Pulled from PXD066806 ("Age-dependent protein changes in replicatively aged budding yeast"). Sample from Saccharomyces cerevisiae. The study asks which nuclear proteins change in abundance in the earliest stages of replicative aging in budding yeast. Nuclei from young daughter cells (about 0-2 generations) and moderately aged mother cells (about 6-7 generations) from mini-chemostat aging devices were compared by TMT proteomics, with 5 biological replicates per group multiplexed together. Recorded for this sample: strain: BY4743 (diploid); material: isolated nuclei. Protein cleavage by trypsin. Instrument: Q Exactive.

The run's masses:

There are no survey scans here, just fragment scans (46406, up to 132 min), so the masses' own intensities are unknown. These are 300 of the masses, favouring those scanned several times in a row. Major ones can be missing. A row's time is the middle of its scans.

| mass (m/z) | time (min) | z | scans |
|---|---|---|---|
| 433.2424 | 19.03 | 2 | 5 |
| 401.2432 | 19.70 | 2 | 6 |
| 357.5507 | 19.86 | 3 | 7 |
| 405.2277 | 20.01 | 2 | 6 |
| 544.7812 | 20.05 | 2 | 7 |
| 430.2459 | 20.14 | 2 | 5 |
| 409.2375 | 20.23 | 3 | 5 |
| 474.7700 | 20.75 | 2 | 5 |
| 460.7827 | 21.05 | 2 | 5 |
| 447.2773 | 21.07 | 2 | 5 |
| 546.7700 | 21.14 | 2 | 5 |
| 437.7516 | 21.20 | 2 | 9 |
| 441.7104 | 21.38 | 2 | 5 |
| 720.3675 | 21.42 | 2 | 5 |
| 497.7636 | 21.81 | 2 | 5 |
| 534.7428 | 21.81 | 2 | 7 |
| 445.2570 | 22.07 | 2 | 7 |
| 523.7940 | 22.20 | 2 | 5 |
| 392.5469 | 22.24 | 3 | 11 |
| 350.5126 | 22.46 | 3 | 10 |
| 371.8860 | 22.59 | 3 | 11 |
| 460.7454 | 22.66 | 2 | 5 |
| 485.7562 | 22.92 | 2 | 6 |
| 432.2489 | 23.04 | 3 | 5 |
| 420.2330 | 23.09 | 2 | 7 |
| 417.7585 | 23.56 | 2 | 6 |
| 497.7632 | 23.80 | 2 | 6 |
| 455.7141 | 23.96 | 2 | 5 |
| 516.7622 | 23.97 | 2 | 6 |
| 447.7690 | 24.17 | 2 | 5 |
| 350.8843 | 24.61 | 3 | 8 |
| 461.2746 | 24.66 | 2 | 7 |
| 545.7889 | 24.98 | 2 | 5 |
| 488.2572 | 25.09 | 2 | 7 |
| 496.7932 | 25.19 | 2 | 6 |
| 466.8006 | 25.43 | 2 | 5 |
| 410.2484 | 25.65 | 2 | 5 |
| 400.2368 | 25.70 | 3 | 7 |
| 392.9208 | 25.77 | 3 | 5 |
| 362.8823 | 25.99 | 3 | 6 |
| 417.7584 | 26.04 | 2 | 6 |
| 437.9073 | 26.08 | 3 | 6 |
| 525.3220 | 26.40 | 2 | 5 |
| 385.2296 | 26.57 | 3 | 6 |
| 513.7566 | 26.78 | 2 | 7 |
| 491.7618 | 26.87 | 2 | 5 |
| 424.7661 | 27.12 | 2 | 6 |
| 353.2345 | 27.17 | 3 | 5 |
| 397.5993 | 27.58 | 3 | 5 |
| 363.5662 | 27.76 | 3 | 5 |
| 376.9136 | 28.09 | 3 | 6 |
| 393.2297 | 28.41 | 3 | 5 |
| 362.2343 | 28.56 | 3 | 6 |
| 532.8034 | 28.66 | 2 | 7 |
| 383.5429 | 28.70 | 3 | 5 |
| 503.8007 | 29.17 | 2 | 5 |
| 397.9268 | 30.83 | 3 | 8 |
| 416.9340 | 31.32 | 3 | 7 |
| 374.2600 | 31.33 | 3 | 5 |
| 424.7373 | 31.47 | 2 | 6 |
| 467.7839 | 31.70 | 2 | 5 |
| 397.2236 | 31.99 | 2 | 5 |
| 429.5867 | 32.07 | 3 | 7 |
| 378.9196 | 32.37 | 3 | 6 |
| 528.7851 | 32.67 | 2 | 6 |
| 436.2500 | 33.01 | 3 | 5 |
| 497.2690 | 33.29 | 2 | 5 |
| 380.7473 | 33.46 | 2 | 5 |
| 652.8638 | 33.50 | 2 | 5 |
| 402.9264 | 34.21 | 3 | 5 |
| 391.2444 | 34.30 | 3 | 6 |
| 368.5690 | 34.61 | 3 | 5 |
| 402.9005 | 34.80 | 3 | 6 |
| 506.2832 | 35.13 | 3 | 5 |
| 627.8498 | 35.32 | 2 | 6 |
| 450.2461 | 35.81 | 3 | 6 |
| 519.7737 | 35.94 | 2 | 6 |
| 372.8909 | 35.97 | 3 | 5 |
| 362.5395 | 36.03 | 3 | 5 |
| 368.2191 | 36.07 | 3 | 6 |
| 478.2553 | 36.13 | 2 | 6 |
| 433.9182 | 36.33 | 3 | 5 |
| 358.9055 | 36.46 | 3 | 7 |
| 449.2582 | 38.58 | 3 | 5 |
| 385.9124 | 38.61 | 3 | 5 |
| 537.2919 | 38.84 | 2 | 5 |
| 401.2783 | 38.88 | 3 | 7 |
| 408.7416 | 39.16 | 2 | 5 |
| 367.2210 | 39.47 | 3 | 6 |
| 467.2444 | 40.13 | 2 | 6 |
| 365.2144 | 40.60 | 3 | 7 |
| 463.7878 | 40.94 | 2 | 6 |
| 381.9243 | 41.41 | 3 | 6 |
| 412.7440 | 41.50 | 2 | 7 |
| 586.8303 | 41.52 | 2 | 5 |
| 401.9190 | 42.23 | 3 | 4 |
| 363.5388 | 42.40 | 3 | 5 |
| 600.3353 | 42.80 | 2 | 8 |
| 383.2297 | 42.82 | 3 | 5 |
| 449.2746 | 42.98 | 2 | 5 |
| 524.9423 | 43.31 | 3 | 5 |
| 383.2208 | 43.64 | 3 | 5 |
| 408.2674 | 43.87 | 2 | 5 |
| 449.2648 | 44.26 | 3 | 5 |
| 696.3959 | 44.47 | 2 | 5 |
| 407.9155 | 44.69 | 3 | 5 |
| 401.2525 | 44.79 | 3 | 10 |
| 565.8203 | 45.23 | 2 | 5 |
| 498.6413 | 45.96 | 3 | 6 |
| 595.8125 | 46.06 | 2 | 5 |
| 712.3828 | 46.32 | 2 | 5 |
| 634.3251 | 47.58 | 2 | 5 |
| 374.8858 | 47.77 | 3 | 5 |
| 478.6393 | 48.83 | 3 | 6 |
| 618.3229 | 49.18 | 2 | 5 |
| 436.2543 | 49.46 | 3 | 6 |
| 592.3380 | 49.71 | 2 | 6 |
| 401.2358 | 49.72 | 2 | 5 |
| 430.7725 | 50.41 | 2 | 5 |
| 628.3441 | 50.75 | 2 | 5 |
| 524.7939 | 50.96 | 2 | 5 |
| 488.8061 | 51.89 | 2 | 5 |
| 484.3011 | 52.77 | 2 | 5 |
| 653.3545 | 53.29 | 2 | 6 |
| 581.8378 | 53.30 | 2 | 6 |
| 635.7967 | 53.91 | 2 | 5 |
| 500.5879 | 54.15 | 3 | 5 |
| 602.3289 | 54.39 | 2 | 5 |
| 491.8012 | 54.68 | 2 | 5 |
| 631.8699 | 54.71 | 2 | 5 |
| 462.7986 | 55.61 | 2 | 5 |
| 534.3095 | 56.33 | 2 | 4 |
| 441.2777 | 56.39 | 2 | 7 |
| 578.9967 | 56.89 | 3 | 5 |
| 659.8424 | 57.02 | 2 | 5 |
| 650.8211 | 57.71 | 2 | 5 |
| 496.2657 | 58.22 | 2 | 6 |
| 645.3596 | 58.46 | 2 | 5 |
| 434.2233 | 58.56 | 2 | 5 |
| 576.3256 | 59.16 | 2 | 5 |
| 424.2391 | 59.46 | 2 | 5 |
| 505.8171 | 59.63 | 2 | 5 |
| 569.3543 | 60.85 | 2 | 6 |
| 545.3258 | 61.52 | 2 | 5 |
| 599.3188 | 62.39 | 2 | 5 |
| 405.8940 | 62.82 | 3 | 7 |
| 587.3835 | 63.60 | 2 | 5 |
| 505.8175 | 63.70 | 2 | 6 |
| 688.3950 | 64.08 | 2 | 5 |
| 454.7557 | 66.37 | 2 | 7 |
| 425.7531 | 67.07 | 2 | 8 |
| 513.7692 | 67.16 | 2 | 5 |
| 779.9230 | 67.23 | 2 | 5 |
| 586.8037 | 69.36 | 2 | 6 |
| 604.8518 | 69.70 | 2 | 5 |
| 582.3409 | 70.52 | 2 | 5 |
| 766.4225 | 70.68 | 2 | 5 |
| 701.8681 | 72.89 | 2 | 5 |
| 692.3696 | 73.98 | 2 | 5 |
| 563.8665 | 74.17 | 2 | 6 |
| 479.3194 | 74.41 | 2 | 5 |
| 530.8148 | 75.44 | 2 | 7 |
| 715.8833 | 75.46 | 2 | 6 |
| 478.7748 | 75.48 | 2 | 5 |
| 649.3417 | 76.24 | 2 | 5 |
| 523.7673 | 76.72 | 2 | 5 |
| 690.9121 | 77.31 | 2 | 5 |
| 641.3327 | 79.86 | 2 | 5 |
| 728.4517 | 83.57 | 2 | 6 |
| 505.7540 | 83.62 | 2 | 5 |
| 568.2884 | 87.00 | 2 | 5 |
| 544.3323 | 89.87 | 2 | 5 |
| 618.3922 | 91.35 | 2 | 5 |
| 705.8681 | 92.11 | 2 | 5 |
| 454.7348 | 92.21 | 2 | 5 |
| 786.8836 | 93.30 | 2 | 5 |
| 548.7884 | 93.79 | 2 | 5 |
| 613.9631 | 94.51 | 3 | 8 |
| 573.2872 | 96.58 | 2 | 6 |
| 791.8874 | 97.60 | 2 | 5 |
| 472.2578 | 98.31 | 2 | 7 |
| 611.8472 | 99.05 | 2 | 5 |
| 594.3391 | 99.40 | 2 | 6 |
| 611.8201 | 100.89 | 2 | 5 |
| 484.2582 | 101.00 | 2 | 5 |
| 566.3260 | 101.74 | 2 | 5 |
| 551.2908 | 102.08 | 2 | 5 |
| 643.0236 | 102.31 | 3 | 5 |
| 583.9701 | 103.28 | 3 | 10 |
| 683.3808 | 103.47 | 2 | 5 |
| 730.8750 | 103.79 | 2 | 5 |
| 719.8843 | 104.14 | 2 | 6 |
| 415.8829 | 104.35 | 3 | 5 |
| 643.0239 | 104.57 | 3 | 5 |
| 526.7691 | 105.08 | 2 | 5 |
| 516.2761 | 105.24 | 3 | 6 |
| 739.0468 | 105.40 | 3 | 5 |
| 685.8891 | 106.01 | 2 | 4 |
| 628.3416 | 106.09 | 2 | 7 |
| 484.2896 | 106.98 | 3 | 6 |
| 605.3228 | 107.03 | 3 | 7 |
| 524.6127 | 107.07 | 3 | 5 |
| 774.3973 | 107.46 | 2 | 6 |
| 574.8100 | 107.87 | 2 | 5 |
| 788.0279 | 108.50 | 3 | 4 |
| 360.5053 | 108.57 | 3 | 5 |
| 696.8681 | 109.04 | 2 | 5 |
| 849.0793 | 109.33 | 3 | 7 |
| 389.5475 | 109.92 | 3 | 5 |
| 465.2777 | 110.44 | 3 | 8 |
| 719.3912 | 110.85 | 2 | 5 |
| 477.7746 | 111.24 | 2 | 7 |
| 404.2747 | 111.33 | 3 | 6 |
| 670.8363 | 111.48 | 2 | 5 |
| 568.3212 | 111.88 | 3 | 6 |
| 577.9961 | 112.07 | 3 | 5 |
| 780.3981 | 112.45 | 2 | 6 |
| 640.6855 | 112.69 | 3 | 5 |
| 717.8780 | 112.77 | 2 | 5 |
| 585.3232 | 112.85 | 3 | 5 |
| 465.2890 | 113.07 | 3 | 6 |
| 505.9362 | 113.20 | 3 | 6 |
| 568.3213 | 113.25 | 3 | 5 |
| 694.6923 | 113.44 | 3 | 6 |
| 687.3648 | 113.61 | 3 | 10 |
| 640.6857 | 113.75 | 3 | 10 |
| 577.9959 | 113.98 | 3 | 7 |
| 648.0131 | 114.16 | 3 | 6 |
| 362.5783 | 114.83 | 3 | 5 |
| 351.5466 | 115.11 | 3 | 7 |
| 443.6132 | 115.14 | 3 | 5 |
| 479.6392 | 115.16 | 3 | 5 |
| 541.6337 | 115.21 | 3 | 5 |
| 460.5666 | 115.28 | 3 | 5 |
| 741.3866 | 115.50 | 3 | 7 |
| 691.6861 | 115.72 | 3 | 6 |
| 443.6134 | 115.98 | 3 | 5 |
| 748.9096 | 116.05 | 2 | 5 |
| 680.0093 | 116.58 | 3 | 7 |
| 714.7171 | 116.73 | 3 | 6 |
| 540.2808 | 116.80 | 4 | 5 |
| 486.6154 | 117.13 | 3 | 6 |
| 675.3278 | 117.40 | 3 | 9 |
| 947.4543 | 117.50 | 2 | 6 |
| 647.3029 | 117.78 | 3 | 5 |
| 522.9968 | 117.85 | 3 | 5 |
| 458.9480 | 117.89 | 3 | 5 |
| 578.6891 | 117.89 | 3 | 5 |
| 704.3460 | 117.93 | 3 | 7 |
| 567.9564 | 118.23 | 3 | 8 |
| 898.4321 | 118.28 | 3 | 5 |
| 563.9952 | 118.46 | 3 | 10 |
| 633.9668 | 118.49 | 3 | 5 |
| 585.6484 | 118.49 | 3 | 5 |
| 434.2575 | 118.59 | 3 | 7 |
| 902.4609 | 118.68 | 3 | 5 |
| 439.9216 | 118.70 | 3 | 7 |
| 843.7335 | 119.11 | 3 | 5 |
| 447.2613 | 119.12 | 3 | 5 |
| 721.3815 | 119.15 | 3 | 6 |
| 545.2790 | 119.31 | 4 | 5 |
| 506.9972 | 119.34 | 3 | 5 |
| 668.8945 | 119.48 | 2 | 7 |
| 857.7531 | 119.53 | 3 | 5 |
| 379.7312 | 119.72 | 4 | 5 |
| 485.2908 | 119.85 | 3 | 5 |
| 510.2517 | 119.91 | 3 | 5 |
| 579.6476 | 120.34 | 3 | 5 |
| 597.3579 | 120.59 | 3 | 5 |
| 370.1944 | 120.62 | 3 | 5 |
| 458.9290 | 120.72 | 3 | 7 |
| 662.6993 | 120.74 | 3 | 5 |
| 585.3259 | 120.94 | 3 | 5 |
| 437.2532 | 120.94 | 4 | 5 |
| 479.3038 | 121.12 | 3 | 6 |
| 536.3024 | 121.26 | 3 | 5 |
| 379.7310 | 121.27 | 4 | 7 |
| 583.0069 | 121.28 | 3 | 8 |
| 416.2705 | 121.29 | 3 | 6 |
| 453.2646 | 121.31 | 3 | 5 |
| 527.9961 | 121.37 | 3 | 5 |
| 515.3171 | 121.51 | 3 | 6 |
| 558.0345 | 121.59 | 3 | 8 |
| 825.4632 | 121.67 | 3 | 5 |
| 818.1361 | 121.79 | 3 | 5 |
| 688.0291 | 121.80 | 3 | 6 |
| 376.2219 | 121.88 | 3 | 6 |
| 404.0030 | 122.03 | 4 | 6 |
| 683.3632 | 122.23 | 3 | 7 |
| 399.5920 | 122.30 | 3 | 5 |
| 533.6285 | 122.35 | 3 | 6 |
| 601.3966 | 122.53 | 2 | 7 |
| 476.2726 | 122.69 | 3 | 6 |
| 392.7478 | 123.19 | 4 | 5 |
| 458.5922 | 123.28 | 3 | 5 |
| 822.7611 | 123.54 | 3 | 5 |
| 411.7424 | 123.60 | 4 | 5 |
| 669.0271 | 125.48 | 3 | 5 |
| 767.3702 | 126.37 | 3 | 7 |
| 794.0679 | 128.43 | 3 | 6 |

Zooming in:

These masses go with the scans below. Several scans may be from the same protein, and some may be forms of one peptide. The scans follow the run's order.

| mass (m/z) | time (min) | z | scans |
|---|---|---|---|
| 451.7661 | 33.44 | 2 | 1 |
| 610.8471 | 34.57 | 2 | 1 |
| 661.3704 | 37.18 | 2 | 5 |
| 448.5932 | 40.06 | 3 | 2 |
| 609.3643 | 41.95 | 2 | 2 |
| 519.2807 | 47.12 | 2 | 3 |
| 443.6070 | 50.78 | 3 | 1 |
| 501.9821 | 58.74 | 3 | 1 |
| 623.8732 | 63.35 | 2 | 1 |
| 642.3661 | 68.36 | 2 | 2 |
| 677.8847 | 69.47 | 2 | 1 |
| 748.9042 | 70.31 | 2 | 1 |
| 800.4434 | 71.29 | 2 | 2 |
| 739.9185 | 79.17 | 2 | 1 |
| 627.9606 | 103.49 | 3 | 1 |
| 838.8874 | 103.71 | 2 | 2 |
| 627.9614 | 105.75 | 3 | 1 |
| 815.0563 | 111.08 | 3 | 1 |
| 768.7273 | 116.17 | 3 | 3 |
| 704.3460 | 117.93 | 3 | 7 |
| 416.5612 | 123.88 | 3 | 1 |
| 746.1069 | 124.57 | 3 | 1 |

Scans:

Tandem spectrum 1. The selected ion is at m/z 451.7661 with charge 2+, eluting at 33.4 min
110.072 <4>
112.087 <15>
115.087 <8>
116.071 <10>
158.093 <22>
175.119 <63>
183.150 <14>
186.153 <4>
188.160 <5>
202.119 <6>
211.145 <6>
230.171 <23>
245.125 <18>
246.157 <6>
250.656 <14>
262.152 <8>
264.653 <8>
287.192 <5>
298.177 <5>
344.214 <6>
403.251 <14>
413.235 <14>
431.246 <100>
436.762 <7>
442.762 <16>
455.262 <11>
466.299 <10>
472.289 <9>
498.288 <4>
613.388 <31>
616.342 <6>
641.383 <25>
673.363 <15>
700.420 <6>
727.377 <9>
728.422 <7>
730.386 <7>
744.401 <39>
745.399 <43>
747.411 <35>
Candidate sequences:
1. [TMT6plex]-GGSPISR	high, 95%
Protein: Long-chain-fatty-acid--CoA ligase 1 (FAA1, P30624)
Assigned peaks: 431.246 b(3) | 175.119 y(1) | 613.388 a(5) | 641.383 b(5) | 230.171 intact tag | 158.093 y(1)-NH3 | 245.125 y(2)-NH3 | 442.762 parent-H2O(2+) | 112.087 R-NH3 immonium | 403.251 a(3) | 413.235 b(3)-H2O | 183.150 internal-PI-CO | 455.262 y(4)-NH3 | 472.289 y(4) | 262.152 y(2) | 728.422 b(6) | 700.420 a(6) | 344.214 b(2) | 616.342 y(6) | 211.145 internal-PI | 298.177 internal-SPI | 287.192 b(1)

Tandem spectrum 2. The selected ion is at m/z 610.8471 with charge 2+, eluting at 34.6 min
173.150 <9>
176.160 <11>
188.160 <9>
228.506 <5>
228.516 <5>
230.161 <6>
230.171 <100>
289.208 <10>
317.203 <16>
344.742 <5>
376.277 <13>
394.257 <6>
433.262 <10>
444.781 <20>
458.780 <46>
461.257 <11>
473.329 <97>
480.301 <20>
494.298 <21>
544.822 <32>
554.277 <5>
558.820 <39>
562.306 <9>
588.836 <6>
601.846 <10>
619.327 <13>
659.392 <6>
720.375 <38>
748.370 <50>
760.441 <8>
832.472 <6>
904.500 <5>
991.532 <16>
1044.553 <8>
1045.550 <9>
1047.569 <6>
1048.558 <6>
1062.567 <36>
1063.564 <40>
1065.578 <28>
Candidate sequences:
1. [TMT6plex]-SGSTGEPK[TMT6plex]	very high, 99%
Protein: Long-chain-fatty-acid--CoA ligase 1 (FAA1, P30624)
Assigned peaks: 230.171 intact tag | 473.329 y(2) | 748.370 b(6) | 720.375 a(6) | 317.203 b(1) | 376.277 y(1) | 619.327 b(5) | 461.257 b(3) | 289.208 a(1) | 601.846 parent-H2O(2+) | 433.262 a(3) | 562.306 b(4) | 760.441 y(5) | 659.392 y(4) | 904.500 y(7)

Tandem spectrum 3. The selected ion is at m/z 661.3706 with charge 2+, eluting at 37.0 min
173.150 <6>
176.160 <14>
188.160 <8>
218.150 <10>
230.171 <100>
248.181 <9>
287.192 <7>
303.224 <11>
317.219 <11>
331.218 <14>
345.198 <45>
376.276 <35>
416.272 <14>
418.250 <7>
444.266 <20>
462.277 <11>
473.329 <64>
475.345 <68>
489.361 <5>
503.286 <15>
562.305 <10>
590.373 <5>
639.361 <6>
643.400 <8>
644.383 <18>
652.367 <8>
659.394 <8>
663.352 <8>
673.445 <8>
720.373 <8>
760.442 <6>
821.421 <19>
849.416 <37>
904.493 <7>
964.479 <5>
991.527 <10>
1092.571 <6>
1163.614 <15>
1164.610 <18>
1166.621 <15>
Compared with scan 2, this peptide measures about 101.05 Da heavier. Recurring here: that scan's y(1), y(2), y(4), y(5) and y(7). Moved by the same mass: that scan's b(1) to 418.250 (b(2) here), b(3) to 562.305 (b(4) here), b(4) to 663.352 (b(5) here), b(5) to 720.373 (b(6) here), b(6) to 849.416 (b(7) here).
Candidate sequences:
1. [TMT6plex]-TSGSTGEPK[TMT6plex]	very high, 99%
Protein: Long-chain-fatty-acid--CoA ligase 1 (FAA1, P30624)
Assigned peaks: 230.171 intact tag | 473.329 y(2) | 849.416 b(7) | 376.276 y(1) | 821.421 a(7) | 331.218 b(1) | 303.224 a(1) | 991.527 y(8) | 562.305 b(4) | 720.373 b(6) | 663.352 b(5) | 659.394 y(4) | 652.367 parent-H2O(2+) | 904.493 y(7) | 418.250 b(2) | 760.442 y(5)

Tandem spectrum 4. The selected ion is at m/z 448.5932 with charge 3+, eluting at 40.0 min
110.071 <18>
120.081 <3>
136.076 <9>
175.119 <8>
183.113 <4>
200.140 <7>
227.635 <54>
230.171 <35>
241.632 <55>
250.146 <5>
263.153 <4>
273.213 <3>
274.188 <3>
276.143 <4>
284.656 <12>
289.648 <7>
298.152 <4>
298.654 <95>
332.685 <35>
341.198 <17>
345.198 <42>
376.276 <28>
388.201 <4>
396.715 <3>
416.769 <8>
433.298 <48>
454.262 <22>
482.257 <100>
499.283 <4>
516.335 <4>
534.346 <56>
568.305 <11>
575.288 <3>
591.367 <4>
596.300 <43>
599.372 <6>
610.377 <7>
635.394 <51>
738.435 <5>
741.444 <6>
Candidate sequences:
1. [TMT6plex]-DHNITTGK[TMT6plex]	very high, 99%
Protein: CTP synthase 1 (URA7, P28274) (or a close relative)
Assigned peaks: 482.257 b(2) | 298.654 b(3)(2+) | 534.346 y(3) | 241.632 b(2)(2+) | 635.394 y(4) | 433.298 y(2) | 596.300 b(3) | 345.198 b(1) | 230.171 intact tag | 376.276 y(1) | 454.262 a(2) | 110.071 H immonium | 568.305 a(3) | 289.648 b(3)-H2O(2+) | 516.335 y(3)-H2O | 396.715 b(5)-H2O(2+)

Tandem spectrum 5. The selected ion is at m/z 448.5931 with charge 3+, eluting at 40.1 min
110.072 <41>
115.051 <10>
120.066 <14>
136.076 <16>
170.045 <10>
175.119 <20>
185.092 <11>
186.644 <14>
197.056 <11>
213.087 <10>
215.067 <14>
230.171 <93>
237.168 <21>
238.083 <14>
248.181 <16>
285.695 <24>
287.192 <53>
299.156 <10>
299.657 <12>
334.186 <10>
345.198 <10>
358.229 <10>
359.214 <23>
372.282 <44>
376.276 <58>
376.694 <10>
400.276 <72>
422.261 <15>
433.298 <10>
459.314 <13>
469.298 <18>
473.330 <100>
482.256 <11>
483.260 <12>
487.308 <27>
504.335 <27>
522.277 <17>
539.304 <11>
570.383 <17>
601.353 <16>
The same precursor as scan 4 and at about the same time. The peaks in common include scan 4's b(1), b(2), y(1) and y(2).
Candidate sequences:
1. [TMT6plex]-DHNITTGK[TMT6plex]	moderate, 70%
Protein: CTP synthase 1 (URA7, P28274) (or a close relative), if the peptide is right
Assigned peaks: 230.171 intact tag | 376.276 y(1) | 110.072 H immonium | 482.256 b(2) | 345.198 b(1) | 433.298 y(2)

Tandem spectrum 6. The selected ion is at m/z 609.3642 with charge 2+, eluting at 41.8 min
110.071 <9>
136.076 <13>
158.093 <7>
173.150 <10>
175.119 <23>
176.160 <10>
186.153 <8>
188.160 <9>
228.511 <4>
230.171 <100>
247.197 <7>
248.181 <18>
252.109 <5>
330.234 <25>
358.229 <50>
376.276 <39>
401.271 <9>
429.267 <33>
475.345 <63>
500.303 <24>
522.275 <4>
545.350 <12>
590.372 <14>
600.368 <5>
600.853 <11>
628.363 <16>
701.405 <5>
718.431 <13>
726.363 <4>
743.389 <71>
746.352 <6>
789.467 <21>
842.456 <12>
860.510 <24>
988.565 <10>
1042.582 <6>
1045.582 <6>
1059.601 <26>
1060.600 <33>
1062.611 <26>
Candidate sequences:
1. [TMT6plex]-QAAQDVK[TMT6plex]	very high, 99%
Protein: Long-chain-fatty-acid--CoA ligase 1 (FAA1, P30624)
Assigned peaks: 230.171 intact tag | 743.389 b(5) | 475.345 y(2) | 358.229 b(1) | 376.276 y(1) | 429.267 b(2) | 330.234 a(1) | 500.303 b(3) | 860.510 y(6) | 789.467 y(5) | 628.363 b(4) | 590.372 y(3) | 718.431 y(4) | 842.456 b(6) | 600.853 parent-NH3(2+) | 401.271 a(2) | 701.405 y(4)-NH3 | 600.368 parent-H2O(2+) | 726.363 b(5)-NH3

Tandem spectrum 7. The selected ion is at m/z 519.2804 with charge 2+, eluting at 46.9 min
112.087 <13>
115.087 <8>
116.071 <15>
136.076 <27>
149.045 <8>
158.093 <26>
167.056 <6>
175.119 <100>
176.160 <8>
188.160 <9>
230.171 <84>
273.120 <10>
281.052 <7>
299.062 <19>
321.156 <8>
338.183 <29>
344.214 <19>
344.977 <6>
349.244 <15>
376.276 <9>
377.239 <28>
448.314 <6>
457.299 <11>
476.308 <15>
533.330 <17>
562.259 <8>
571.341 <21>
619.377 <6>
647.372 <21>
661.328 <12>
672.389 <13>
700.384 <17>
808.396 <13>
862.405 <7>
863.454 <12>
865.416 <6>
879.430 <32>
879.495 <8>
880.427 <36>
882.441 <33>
Candidate sequences:
1. [TMT6plex]-FVGNTDR	very high, 98%
Protein: Long-chain-fatty-acid--CoA ligase 1 (FAA1, P30624)
Assigned peaks: 175.119 y(1) | 230.171 intact tag | 377.239 b(1) | 158.093 y(1)-NH3 | 647.372 b(4) | 533.330 b(3) | 476.308 b(2) | 349.244 a(1) | 112.087 R-NH3 immonium | 863.454 b(6) | 661.328 y(6) | 273.120 y(2)-NH3 | 562.259 y(5) | 619.377 a(4) | 448.314 a(2)

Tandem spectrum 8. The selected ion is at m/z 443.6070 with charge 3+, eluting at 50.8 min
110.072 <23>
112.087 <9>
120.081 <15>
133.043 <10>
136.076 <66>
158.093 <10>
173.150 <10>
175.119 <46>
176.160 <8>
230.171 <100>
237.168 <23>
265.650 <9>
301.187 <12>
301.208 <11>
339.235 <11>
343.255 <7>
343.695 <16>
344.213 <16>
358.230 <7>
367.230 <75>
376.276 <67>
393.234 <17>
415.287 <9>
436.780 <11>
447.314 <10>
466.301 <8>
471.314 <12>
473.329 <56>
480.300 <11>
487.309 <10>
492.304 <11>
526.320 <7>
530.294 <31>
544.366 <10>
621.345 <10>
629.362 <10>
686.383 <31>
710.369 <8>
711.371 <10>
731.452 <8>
Candidate sequences:
1. [TMT6plex]-HYVGVAPK[TMT6plex]	very high, 99%
Protein: Protein MAK16 (MAK16, P10962)
Assigned peaks: 230.171 intact tag | 367.230 b(1) | 376.276 y(1) | 136.076 Y immonium | 473.329 y(2) | 686.383 b(4) | 530.294 b(2) | 237.168 y(2)(2+) | 110.072 H immonium | 393.234 b(5)(2+) | 343.695 b(4)(2+) | 339.235 a(1) | 544.366 y(3) | 629.362 b(3) | 265.650 b(2)(2+)

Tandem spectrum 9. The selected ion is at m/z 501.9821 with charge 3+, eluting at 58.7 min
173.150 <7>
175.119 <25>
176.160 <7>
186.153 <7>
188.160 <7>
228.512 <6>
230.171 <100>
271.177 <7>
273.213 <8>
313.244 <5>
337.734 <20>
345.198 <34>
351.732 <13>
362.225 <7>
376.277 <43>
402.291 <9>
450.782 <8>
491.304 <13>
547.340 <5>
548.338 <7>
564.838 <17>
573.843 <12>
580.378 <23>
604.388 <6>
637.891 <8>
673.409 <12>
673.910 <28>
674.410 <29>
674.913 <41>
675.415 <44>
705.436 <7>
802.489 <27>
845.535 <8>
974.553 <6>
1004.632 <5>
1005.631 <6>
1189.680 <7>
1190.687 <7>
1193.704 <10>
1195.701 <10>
Candidate sequences:
1. [TMT6plex]-DK[TMT6plex]PTIDK[TMT6plex]	very high, 99%
Protein: CTP synthase 1 (URA7, P28274)
Assigned peaks: 230.171 intact tag | 376.277 y(1) | 345.198 b(1) | 802.489 y(5) | 580.378 y(6)(2+) | 564.838 b(6)(2+) | 351.732 b(2)(2+) | 491.304 y(2) | 450.782 b(4)(2+) | 705.436 y(4) | 604.388 y(3)

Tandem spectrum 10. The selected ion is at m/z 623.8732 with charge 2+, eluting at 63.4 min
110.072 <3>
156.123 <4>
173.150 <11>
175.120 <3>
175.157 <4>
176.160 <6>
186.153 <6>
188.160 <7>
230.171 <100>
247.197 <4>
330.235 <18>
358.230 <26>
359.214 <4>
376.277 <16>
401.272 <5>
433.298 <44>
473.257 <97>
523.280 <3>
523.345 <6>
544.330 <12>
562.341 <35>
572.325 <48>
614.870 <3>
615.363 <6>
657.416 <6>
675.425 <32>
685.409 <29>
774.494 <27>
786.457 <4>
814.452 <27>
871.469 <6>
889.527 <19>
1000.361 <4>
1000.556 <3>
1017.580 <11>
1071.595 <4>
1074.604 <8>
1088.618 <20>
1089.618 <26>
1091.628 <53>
Candidate sequences:
1. [TMT6plex]-QDVIEGK[TMT6plex]	very high, 99%
Protein: CTP synthase 1 (URA7, P28274)
Assigned peaks: 230.171 intact tag | 473.257 b(2) | 572.325 b(3) | 433.298 y(2) | 562.341 y(3) | 675.425 y(4) | 685.409 b(4) | 814.452 b(5) | 774.494 y(5) | 358.230 b(1) | 889.527 y(6) | 330.235 a(1) | 376.277 y(1) | 544.330 a(3) | 657.416 y(4)-H2O | 871.469 b(6) | 615.363 parent-NH3(2+) | 786.457 a(5) | 614.870 parent-H2O(2+)

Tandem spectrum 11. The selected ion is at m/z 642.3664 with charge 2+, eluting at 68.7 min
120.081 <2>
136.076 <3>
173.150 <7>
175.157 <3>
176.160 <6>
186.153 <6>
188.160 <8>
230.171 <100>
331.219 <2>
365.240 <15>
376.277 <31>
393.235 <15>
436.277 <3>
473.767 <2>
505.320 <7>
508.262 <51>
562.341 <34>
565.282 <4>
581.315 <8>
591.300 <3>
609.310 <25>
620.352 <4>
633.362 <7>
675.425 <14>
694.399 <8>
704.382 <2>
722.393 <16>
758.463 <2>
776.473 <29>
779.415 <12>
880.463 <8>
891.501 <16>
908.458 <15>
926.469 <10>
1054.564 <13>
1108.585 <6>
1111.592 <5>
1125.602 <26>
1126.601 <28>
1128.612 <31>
Candidate sequences:
1. [TMT6plex]-YDTLGEK[TMT6plex]	very high, 99%
Protein: Long-chain-fatty-acid--CoA ligase 1 (FAA1, P30624)
Assigned peaks: 230.171 intact tag | 508.262 b(2) | 562.341 y(3) | 376.277 y(1) | 776.473 y(5) | 609.310 b(3) | 722.393 b(4) | 891.501 y(6) | 908.458 b(6) | 365.240 a(1) | 393.235 b(1) | 675.425 y(4) | 779.415 b(5) | 880.463 a(6) | 694.399 a(4) | 581.315 a(3) | 505.320 y(2) | 633.362 parent-H2O(2+) | 136.076 Y immonium | 591.300 b(3)-H2O | 704.382 b(4)-H2O | 758.463 y(5)-H2O

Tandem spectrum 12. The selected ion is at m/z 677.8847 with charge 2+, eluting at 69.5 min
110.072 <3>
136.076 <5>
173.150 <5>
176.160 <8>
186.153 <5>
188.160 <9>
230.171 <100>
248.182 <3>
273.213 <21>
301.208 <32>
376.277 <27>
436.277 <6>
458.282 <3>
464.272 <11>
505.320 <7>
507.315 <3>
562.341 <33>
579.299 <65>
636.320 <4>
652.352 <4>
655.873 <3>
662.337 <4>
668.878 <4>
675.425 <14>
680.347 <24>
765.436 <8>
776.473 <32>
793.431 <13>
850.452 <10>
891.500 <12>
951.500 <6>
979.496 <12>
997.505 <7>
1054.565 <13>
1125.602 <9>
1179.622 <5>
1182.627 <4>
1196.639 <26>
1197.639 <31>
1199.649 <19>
Compared with scan 11, this peptide measures about 71.04 Da heavier. Recurring here: scan 11's y(1), y(2), y(3), y(4), y(5) and y(6). Moved by the same mass: that scan's b(1) to 464.272 (b(2) here), b(2) to 579.299 (b(3) here), b(3) to 680.347 (b(4) here), b(4) to 793.431 (b(5) here), b(5) to 850.452 (b(6) here).
Candidate sequences:
1. [TMT6plex]-AYDTLGEK[TMT6plex]	very high, 99%
Protein: Long-chain-fatty-acid--CoA ligase 1 (FAA1, P30624)
Assigned peaks: 230.171 intact tag | 579.299 b(3) | 562.341 y(3) | 301.208 b(1) | 776.473 y(5) | 376.277 y(1) | 680.347 b(4) | 273.213 a(1) | 675.425 y(4) | 793.431 b(5) | 1054.565 y(7) | 891.500 y(6) | 979.496 b(7) | 464.272 b(2) | 850.452 b(6) | 765.436 a(5) | 505.320 y(2) | 951.500 a(7) | 436.277 a(2) | 136.076 Y immonium | 662.337 b(4)-H2O | 652.352 a(4) | 668.878 parent-H2O(2+)

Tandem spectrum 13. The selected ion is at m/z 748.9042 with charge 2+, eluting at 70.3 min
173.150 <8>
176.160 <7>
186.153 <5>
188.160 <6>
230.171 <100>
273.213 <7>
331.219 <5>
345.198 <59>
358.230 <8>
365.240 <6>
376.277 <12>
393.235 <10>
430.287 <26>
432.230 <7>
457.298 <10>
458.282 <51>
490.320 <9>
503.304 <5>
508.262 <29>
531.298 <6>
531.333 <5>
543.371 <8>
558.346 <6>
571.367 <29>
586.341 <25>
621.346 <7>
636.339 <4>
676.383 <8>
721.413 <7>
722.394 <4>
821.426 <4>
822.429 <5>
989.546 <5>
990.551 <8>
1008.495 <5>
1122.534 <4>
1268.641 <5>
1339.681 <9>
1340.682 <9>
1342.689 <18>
Candidate sequences:
1. [TMT6plex]-YDLEAGENK[TMT6plex]	very high, 99%
Protein: CTP synthase 1 (URA7, P28274)
Assigned peaks: 230.171 intact tag | 508.262 b(2) | 376.277 y(1) | 393.235 b(1) | 490.320 y(2) | 676.383 y(4) | 621.346 b(3) | 365.240 a(1) | 989.546 y(7) | 821.426 b(5)

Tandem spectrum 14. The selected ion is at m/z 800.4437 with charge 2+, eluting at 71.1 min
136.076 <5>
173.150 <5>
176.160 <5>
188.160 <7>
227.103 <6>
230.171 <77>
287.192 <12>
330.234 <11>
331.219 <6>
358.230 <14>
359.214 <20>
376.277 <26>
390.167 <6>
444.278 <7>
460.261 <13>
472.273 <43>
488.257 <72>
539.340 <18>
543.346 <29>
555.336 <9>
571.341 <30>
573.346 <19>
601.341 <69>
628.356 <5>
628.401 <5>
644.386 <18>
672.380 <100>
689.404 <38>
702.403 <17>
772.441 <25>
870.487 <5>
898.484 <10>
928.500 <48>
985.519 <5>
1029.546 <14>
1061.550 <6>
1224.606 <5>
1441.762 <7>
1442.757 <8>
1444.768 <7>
Candidate sequences:
1. [TMT6plex]-GANVTPEYYK[TMT6plex]	very high, 99%
Protein: Long-chain-fatty-acid--CoA ligase 1 (FAA1, P30624)
Assigned peaks: 230.171 intact tag | 928.500 y(5) | 472.273 b(3) | 571.341 b(4) | 543.346 a(4) | 376.277 y(1) | 539.340 y(2) | 702.403 y(3) | 358.230 b(2) | 1029.546 y(6) | 287.192 b(1) | 330.234 a(2) | 898.484 b(7) | 444.278 a(3) | 227.103 internal-PE | 1061.550 b(8) | 390.167 internal-PEY | 136.076 Y immonium | 1224.606 b(9) | 870.487 a(7)

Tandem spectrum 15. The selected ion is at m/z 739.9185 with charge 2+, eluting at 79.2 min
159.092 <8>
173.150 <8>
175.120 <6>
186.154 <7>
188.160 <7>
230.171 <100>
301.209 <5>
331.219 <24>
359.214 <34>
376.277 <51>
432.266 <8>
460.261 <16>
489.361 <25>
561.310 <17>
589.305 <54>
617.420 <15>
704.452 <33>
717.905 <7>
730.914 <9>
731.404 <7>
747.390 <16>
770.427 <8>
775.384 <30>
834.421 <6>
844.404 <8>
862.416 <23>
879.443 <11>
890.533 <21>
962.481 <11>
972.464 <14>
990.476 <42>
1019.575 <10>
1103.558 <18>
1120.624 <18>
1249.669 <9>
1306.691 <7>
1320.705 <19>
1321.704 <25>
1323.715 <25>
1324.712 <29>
Candidate sequences:
1. [TMT6plex]-ETEWSQIK[TMT6plex]	very high, 99%
Protein: CTP synthase 1 (URA7, P28274)
Assigned peaks: 230.171 intact tag | 589.305 b(3) | 376.277 y(1) | 990.476 b(6) | 359.214 b(1) | 704.452 y(4) | 775.384 b(4) | 489.361 y(2) | 331.219 a(1) | 862.416 b(5) | 890.533 y(5) | 1120.624 y(7) | 1103.558 b(7) | 561.310 a(3) | 460.261 b(2) | 747.390 a(4) | 617.420 y(3) | 972.464 b(6)-H2O | 962.481 a(6) | 1019.575 y(6) | 730.914 parent-H2O(2+) | 159.092 W immonium | 844.404 b(5)-H2O | 432.266 a(2) | 731.404 parent-NH3(2+) | 834.421 a(5)

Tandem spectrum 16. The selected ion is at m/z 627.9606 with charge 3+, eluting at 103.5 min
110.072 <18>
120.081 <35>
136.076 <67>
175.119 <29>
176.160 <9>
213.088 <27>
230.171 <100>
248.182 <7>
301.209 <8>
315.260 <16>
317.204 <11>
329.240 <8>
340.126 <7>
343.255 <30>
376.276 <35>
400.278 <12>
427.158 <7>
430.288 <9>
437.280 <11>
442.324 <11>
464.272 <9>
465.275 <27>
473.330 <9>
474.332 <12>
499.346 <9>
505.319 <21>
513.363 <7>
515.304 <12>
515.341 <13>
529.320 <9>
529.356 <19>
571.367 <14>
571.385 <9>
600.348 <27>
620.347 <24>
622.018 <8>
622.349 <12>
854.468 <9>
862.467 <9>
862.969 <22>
Candidate sequences:
1. DSHSAEFYPDIDEK[TMT6plex]	moderate, 80%
Protein: CTP synthase 1 (URA7, P28274), if the peptide is right
Assigned peaks: 230.171 intact tag | 136.076 Y immonium | 120.081 F immonium | 376.276 y(1) | 620.347 y(3) | 505.319 y(2) | 110.072 H immonium | 427.158 b(4) | 340.126 b(3)

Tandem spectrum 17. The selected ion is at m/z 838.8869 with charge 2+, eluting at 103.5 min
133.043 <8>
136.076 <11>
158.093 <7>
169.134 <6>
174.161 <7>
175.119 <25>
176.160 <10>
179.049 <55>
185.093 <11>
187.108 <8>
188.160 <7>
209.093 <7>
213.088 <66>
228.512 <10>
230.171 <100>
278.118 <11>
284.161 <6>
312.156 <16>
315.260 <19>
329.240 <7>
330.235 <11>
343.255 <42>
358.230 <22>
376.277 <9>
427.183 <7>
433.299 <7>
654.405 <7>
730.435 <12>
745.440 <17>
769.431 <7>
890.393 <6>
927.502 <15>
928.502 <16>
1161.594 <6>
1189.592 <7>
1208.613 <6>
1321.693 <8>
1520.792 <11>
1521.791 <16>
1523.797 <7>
Candidate sequences:
1. [TMT6plex]-IPVDDTGMEPDVC[Carbamidomethyl]	very high, 99%
Protein: CTP synthase 1 (URA7, P28274)
Assigned peaks: 230.171 intact tag | 179.049 y(1) | 343.255 b(1) | 315.260 a(1) | 928.502 b(7) M+1 | 312.156 internal-PVD | 927.502 b(7) | 278.118 y(2) | 133.043 C(cam) immonium | 654.405 b(4) | 769.431 b(5) | 427.183 internal-PVDD

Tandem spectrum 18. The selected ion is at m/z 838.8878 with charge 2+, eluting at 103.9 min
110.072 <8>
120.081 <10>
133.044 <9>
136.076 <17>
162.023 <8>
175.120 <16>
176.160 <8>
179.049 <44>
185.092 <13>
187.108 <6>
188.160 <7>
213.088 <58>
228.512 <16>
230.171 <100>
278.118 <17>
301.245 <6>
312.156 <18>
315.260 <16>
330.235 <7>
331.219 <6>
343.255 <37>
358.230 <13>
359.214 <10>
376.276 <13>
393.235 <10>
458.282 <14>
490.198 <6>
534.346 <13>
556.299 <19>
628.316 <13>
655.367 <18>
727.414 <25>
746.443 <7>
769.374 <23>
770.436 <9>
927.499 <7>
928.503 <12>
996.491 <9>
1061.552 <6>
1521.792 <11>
The same precursor as scan 17 and at about the same time. Shared peaks include scan 17's b(1), b(7), y(1) and y(2).
Candidate sequences:
1. [TMT6plex]-IPVDDTGMEPDVC[Carbamidomethyl]	high, 85%
Protein: CTP synthase 1 (URA7, P28274)
Assigned peaks: 230.171 intact tag | 179.049 y(1) | 343.255 b(1) | 278.118 y(2) | 315.260 a(1) | 133.044 C(cam) immonium | 927.499 b(7) | 490.198 y(4)

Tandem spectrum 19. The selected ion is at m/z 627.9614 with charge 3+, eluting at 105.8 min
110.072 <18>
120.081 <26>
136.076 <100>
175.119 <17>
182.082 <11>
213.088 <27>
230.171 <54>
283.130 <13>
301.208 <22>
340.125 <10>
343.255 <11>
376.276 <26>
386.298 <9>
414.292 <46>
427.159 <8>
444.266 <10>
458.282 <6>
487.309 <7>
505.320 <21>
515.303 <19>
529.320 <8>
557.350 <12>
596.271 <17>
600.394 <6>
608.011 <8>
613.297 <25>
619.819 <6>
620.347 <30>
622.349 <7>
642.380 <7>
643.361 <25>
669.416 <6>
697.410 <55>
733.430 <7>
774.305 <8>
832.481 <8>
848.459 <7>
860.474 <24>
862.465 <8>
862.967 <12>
Candidate sequences:
1. DSHSAEFYPDIDEK[TMT6plex]	very high, 99%
Protein: CTP synthase 1 (URA7, P28274)
Assigned peaks: 136.076 Y immonium | 230.171 intact tag | 620.347 y(3) | 376.276 y(1) | 120.081 F immonium | 505.320 y(2) | 110.072 H immonium | 340.125 b(3) | 427.159 b(4) | 774.305 b(7) | 487.309 y(2)-H2O | 848.459 y(5) | 733.430 y(4)

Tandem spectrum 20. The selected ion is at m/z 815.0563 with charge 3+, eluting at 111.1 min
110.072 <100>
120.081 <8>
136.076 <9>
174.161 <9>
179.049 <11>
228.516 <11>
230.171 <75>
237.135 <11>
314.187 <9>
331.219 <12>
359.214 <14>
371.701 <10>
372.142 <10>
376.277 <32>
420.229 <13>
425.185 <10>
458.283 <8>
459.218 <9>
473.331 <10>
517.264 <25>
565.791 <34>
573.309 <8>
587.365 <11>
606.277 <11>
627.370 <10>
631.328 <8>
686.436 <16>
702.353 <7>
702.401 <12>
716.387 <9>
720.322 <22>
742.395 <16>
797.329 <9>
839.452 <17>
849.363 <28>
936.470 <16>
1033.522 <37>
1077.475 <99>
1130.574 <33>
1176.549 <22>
Candidate sequences:
1. [TMT6plex]-ESC[Carbamidomethyl]NEIDVHPPGK[TMT6plex]DDLC[Carbamidomethyl]	very high, 99%
Protein: Long-chain-fatty-acid--CoA ligase 1 (FAA1, P30624)
Assigned peaks: 110.072 H immonium | 1077.475 b(7) | 230.171 intact tag | 1033.522 y(7) | 565.791 y(8)(2+) | 1130.574 y(8) | 849.363 b(5) | 517.264 y(7)(2+) | 1176.549 b(8) | 720.322 b(4) | 839.452 internal-PPGK[TMT6plex]DD | 742.395 internal-PGK[TMT6plex]DD | 936.470 y(6) | 359.214 b(1) | 331.219 a(1) | 606.277 b(3) | 237.135 internal-VH | 179.049 y(1) | 627.370 internal-PGK[TMT6plex]D

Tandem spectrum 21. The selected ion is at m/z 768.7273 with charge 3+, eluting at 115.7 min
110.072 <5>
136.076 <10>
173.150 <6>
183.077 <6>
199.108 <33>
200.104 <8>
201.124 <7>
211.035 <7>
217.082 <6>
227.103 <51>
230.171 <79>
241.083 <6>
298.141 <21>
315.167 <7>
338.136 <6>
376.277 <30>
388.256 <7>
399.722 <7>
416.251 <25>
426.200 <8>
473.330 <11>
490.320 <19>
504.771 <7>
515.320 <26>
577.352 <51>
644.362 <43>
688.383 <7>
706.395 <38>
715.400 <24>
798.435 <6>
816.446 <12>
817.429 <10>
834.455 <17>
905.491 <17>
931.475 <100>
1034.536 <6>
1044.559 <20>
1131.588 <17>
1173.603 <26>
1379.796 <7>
Candidate sequences:
1. [TMT6plex]-WVEATDLEPEAQESNK[TMT6plex]	very high, 99%
Protein: CTP synthase 1 (URA7, P28274)
Assigned peaks: 931.475 b(6) | 230.171 intact tag | 577.352 y(3) | 227.103 internal-EP | 644.362 b(3) | 706.395 y(4) | 199.108 internal-EP-CO | 376.277 y(1) | 1173.603 b(8) | 515.320 b(2) | 416.251 b(1) | 715.400 b(4) | 298.141 internal-PEA | 1044.559 b(7) | 490.320 y(2) | 905.491 y(6) | 834.455 y(5) | 1131.588 y(8) | 816.446 b(5) | 817.429 y(5)-NH3 | 200.104 internal-AQ | 426.200 internal-PEAQ | 688.383 y(4)-H2O | 388.256 a(1) | 1034.536 y(7) | 217.082 internal-TD | 798.435 b(5)-H2O

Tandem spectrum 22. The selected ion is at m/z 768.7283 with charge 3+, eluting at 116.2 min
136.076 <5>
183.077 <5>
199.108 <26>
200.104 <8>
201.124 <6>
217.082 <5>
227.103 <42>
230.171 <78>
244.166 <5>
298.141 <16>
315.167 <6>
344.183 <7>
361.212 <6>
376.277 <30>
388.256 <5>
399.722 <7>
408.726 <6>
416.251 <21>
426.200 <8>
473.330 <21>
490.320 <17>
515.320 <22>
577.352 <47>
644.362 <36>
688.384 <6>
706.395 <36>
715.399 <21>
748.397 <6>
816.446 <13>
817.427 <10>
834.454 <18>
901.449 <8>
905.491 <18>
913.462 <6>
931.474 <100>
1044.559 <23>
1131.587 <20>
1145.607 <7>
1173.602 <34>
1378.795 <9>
Same precursor as scan 21 and at about the same time. Shared peaks include that scan's b(8), y(1), y(2), y(3), y(4), y(5), y(6) and y(8).
Candidate sequences:
1. [TMT6plex]-WVEATDLEPEAQESNK[TMT6plex]	very high, 99%
Protein: CTP synthase 1 (URA7, P28274)
Assigned peaks: 931.474 b(6) | 230.171 intact tag | 577.352 y(3) | 227.103 internal-EP | 644.362 b(3) | 706.395 y(4) | 1173.602 b(8) | 376.277 y(1) | 199.108 internal-EP-CO | 1044.559 b(7) | 515.320 b(2) | 416.251 b(1) | 715.399 b(4) | 1131.587 y(8) | 905.491 y(6) | 834.454 y(5) | 490.320 y(2) | 298.141 internal-PEA | 816.446 b(5) | 817.427 y(5)-NH3 | 426.200 internal-PEAQ | 200.104 internal-AQ | 1145.607 a(8) | 688.384 y(4)-H2O | 408.726 y(5)-H2O(2+) | 913.462 b(6)-H2O | 388.256 a(1) | 217.082 internal-TD

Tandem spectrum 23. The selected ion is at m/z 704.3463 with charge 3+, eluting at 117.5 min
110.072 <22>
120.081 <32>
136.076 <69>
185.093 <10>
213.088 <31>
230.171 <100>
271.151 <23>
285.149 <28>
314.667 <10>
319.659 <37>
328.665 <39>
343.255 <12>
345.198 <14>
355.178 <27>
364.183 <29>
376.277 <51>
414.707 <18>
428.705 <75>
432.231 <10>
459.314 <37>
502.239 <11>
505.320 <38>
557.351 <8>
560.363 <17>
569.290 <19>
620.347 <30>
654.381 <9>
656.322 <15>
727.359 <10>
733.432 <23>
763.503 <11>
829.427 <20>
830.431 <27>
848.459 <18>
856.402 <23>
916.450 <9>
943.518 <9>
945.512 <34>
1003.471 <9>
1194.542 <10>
Compared with scan 19, the neutral mass is about 229.15 Da heavier. The peaks in common include that scan's y(1), y(2), y(3), y(4) and y(5). Moved by the same mass: scan 19's b(3) to 569.290, b(4) to 656.322, b(7) to 1003.471.
Candidate sequences:
1. [TMT6plex]-DSHSAEFYPDIDEK[TMT6plex]	very high, 99%
Protein: CTP synthase 1 (URA7, P28274)
Assigned peaks: 230.171 intact tag | 428.705 b(6)(2+) | 136.076 Y immonium | 376.277 y(1) | 328.665 b(4)(2+) | 505.320 y(2) | 319.659 b(4)-H2O(2+) | 945.512 y(6) | 120.081 F immonium | 213.088 internal-PD | 620.347 y(3) | 364.183 b(5)(2+) | 285.149 b(3)(2+) | 355.178 b(5)-H2O(2+) | 733.432 y(4) | 856.402 b(6) | 110.072 H immonium | 569.290 b(3) | 848.459 y(5) | 656.322 b(4) | 345.198 b(1) | 502.239 b(7)(2+) | 185.093 internal-PD-CO | 432.231 b(2) | 727.359 b(5) | 1003.471 b(7)

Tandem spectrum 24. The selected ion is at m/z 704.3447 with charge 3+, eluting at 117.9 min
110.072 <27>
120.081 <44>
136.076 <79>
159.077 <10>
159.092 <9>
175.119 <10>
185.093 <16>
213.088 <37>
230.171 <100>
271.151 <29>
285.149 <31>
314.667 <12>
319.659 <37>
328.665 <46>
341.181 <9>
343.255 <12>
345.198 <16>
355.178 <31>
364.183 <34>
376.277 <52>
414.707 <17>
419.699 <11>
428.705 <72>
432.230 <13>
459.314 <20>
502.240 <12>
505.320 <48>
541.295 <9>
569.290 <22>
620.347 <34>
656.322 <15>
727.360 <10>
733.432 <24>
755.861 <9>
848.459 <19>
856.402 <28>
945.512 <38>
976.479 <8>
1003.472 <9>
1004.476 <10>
Same precursor as scan 23 and at about the same time. Shared peaks include scan 23's b(7), b(7)(2+), y(1), y(2), y(3), y(4), y(5) and y(6).
Candidate sequences:
1. [TMT6plex]-DSHSAEFYPDIDEK[TMT6plex]	very high, 99%
Protein: CTP synthase 1 (URA7, P28274)
Assigned peaks: 230.171 intact tag | 136.076 Y immonium | 428.705 b(6)(2+) | 376.277 y(1) | 505.320 y(2) | 328.665 b(4)(2+) | 120.081 F immonium | 945.512 y(6) | 213.088 internal-PD | 319.659 b(4)-H2O(2+) | 364.183 b(5)(2+) | 620.347 y(3) | 355.178 b(5)-H2O(2+) | 285.149 b(3)(2+) | 856.402 b(6) | 110.072 H immonium | 733.432 y(4) | 569.290 b(3) | 848.459 y(5) | 185.093 internal-PD-CO | 345.198 b(1) | 656.322 b(4) | 432.230 b(2) | 502.240 b(7)(2+) | 419.699 b(6)-H2O(2+) | 727.360 b(5) | 159.077 internal-SA | 1004.476 b(7) M+1 | 541.295 a(3) | 1003.472 b(7)

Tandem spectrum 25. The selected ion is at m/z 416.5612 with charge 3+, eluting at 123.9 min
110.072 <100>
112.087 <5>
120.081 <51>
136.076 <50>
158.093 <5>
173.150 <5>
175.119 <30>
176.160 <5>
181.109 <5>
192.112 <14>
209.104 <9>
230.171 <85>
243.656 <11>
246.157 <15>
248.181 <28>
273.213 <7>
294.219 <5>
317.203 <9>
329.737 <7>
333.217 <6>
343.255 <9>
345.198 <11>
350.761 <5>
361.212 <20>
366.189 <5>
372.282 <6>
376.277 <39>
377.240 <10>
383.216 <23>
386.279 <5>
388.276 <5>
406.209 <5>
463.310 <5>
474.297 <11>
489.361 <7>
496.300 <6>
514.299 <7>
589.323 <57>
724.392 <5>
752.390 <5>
Candidate sequences:
1. [TMT6plex]-MIDYLHAR	very high, 99%
Protein: CTP synthase 1 (URA7, P28274)
Assigned peaks: 110.072 H immonium | 230.171 intact tag | 589.323 b(3) | 136.076 Y immonium | 175.119 y(1) | 383.216 y(3) | 361.212 b(1) | 246.157 y(2) | 192.112 y(3)(2+) | 474.297 b(2) | 209.104 internal-HA | 496.300 y(4) | 333.217 a(1) | 366.189 y(3)-NH3 | 724.392 a(4) | 181.109 internal-HA-CO | 158.093 y(1)-NH3 | 112.087 R-NH3 immonium | 752.390 b(4)

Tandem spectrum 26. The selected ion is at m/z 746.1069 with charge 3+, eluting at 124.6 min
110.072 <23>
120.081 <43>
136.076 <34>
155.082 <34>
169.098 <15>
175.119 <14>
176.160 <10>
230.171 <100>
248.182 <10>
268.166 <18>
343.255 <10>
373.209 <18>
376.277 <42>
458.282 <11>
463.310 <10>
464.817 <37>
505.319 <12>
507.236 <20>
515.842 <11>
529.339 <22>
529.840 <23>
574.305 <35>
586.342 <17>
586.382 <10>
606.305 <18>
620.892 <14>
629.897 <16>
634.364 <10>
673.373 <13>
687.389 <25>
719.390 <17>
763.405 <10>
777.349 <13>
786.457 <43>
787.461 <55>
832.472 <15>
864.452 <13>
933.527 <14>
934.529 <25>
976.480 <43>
Candidate sequences:
1. [TMT6plex]-LK[TMT6plex]LDEISLTEEEK[TMT6plex] as its M+2 isotope	very high, 99%
Protein: CTP synthase 1 (URA7, P28274)
Assigned peaks: 230.171 intact tag | 376.277 y(1) | 464.817 b(4)(2+) | 529.840 b(5)(2+) M+1 | 529.339 b(5)(2+) | 864.452 y(5) | 505.319 y(2) | 343.255 b(1) | 763.405 y(4) | 634.364 y(3)

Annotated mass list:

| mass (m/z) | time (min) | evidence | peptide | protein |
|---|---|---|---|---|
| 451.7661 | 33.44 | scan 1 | [TMT6plex]-GGSPISR | FAA1 |
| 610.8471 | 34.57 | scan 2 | [TMT6plex]-SGSTGEPK[TMT6plex] | FAA1 |
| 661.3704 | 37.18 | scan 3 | [TMT6plex]-TSGSTGEPK[TMT6plex] | FAA1 |
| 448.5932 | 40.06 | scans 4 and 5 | [TMT6plex]-DHNITTGK[TMT6plex] | URA7 (or a close relative) |
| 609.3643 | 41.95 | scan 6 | [TMT6plex]-QAAQDVK[TMT6plex] | FAA1 |
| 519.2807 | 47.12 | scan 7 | [TMT6plex]-FVGNTDR | FAA1 |
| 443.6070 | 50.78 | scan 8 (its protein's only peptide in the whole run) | [TMT6plex]-HYVGVAPK[TMT6plex] | MAK16 (rests on one peptide) |
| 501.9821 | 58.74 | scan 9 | [TMT6plex]-DK[TMT6plex]PTIDK[TMT6plex] | URA7 |
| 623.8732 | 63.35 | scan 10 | [TMT6plex]-QDVIEGK[TMT6plex] | URA7 |
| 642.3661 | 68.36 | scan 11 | [TMT6plex]-YDTLGEK[TMT6plex] | FAA1 |
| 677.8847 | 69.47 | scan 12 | [TMT6plex]-AYDTLGEK[TMT6plex] | FAA1 |
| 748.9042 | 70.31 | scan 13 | [TMT6plex]-YDLEAGENK[TMT6plex] | URA7 |
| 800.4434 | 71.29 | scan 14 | [TMT6plex]-GANVTPEYYK[TMT6plex] | FAA1 |
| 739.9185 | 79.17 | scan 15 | [TMT6plex]-ETEWSQIK[TMT6plex] | URA7 |
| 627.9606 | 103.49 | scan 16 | DSHSAEFYPDIDEK[TMT6plex] (uncertain) | URA7, if the peptide is right |
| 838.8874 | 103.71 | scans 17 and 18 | [TMT6plex]-IPVDDTGMEPDVC[Carbamidomethyl] | URA7 |
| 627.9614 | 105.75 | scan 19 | DSHSAEFYPDIDEK[TMT6plex] | URA7 |
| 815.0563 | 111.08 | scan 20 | [TMT6plex]-ESC[Carbamidomethyl]NEIDVHPPGK[TMT6plex]DDLC[Carbamidomethyl] | FAA1 |
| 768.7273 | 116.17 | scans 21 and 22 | [TMT6plex]-WVEATDLEPEAQESNK[TMT6plex] | URA7 |
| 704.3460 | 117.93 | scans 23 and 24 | [TMT6plex]-DSHSAEFYPDIDEK[TMT6plex] | URA7 |
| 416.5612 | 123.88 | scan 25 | [TMT6plex]-MIDYLHAR | URA7 |
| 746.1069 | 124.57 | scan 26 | [TMT6plex]-LK[TMT6plex]LDEISLTEEEK[TMT6plex] as its M+2 isotope | URA7 |

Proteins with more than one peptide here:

- Scans 1, 2, 3, 6, 7, 11, 12, 14 and 20: 9 peptides of Long-chain-fatty-acid--CoA ligase 1 (FAA1, P30624). These scans cover residues 156-163, 192-198, 249-265, 270-278, 301-307, 433-439 and 510-519 of its 700 residues.
- Scans 4, 9, 10, 13, 15, 17, 18, 19, 21, 22, 23, 24, 25 and 26: 10 peptides of CTP synthase 1 (URA7, P28274). These scans cover residues 85-92, 131-143, 221-227, 260-280, 341-356, 423-436, 467-474 and 561-576 of its 579 residues. 1 of the peptides could also come from a close relative. Scans 5 and 16 may belong here too.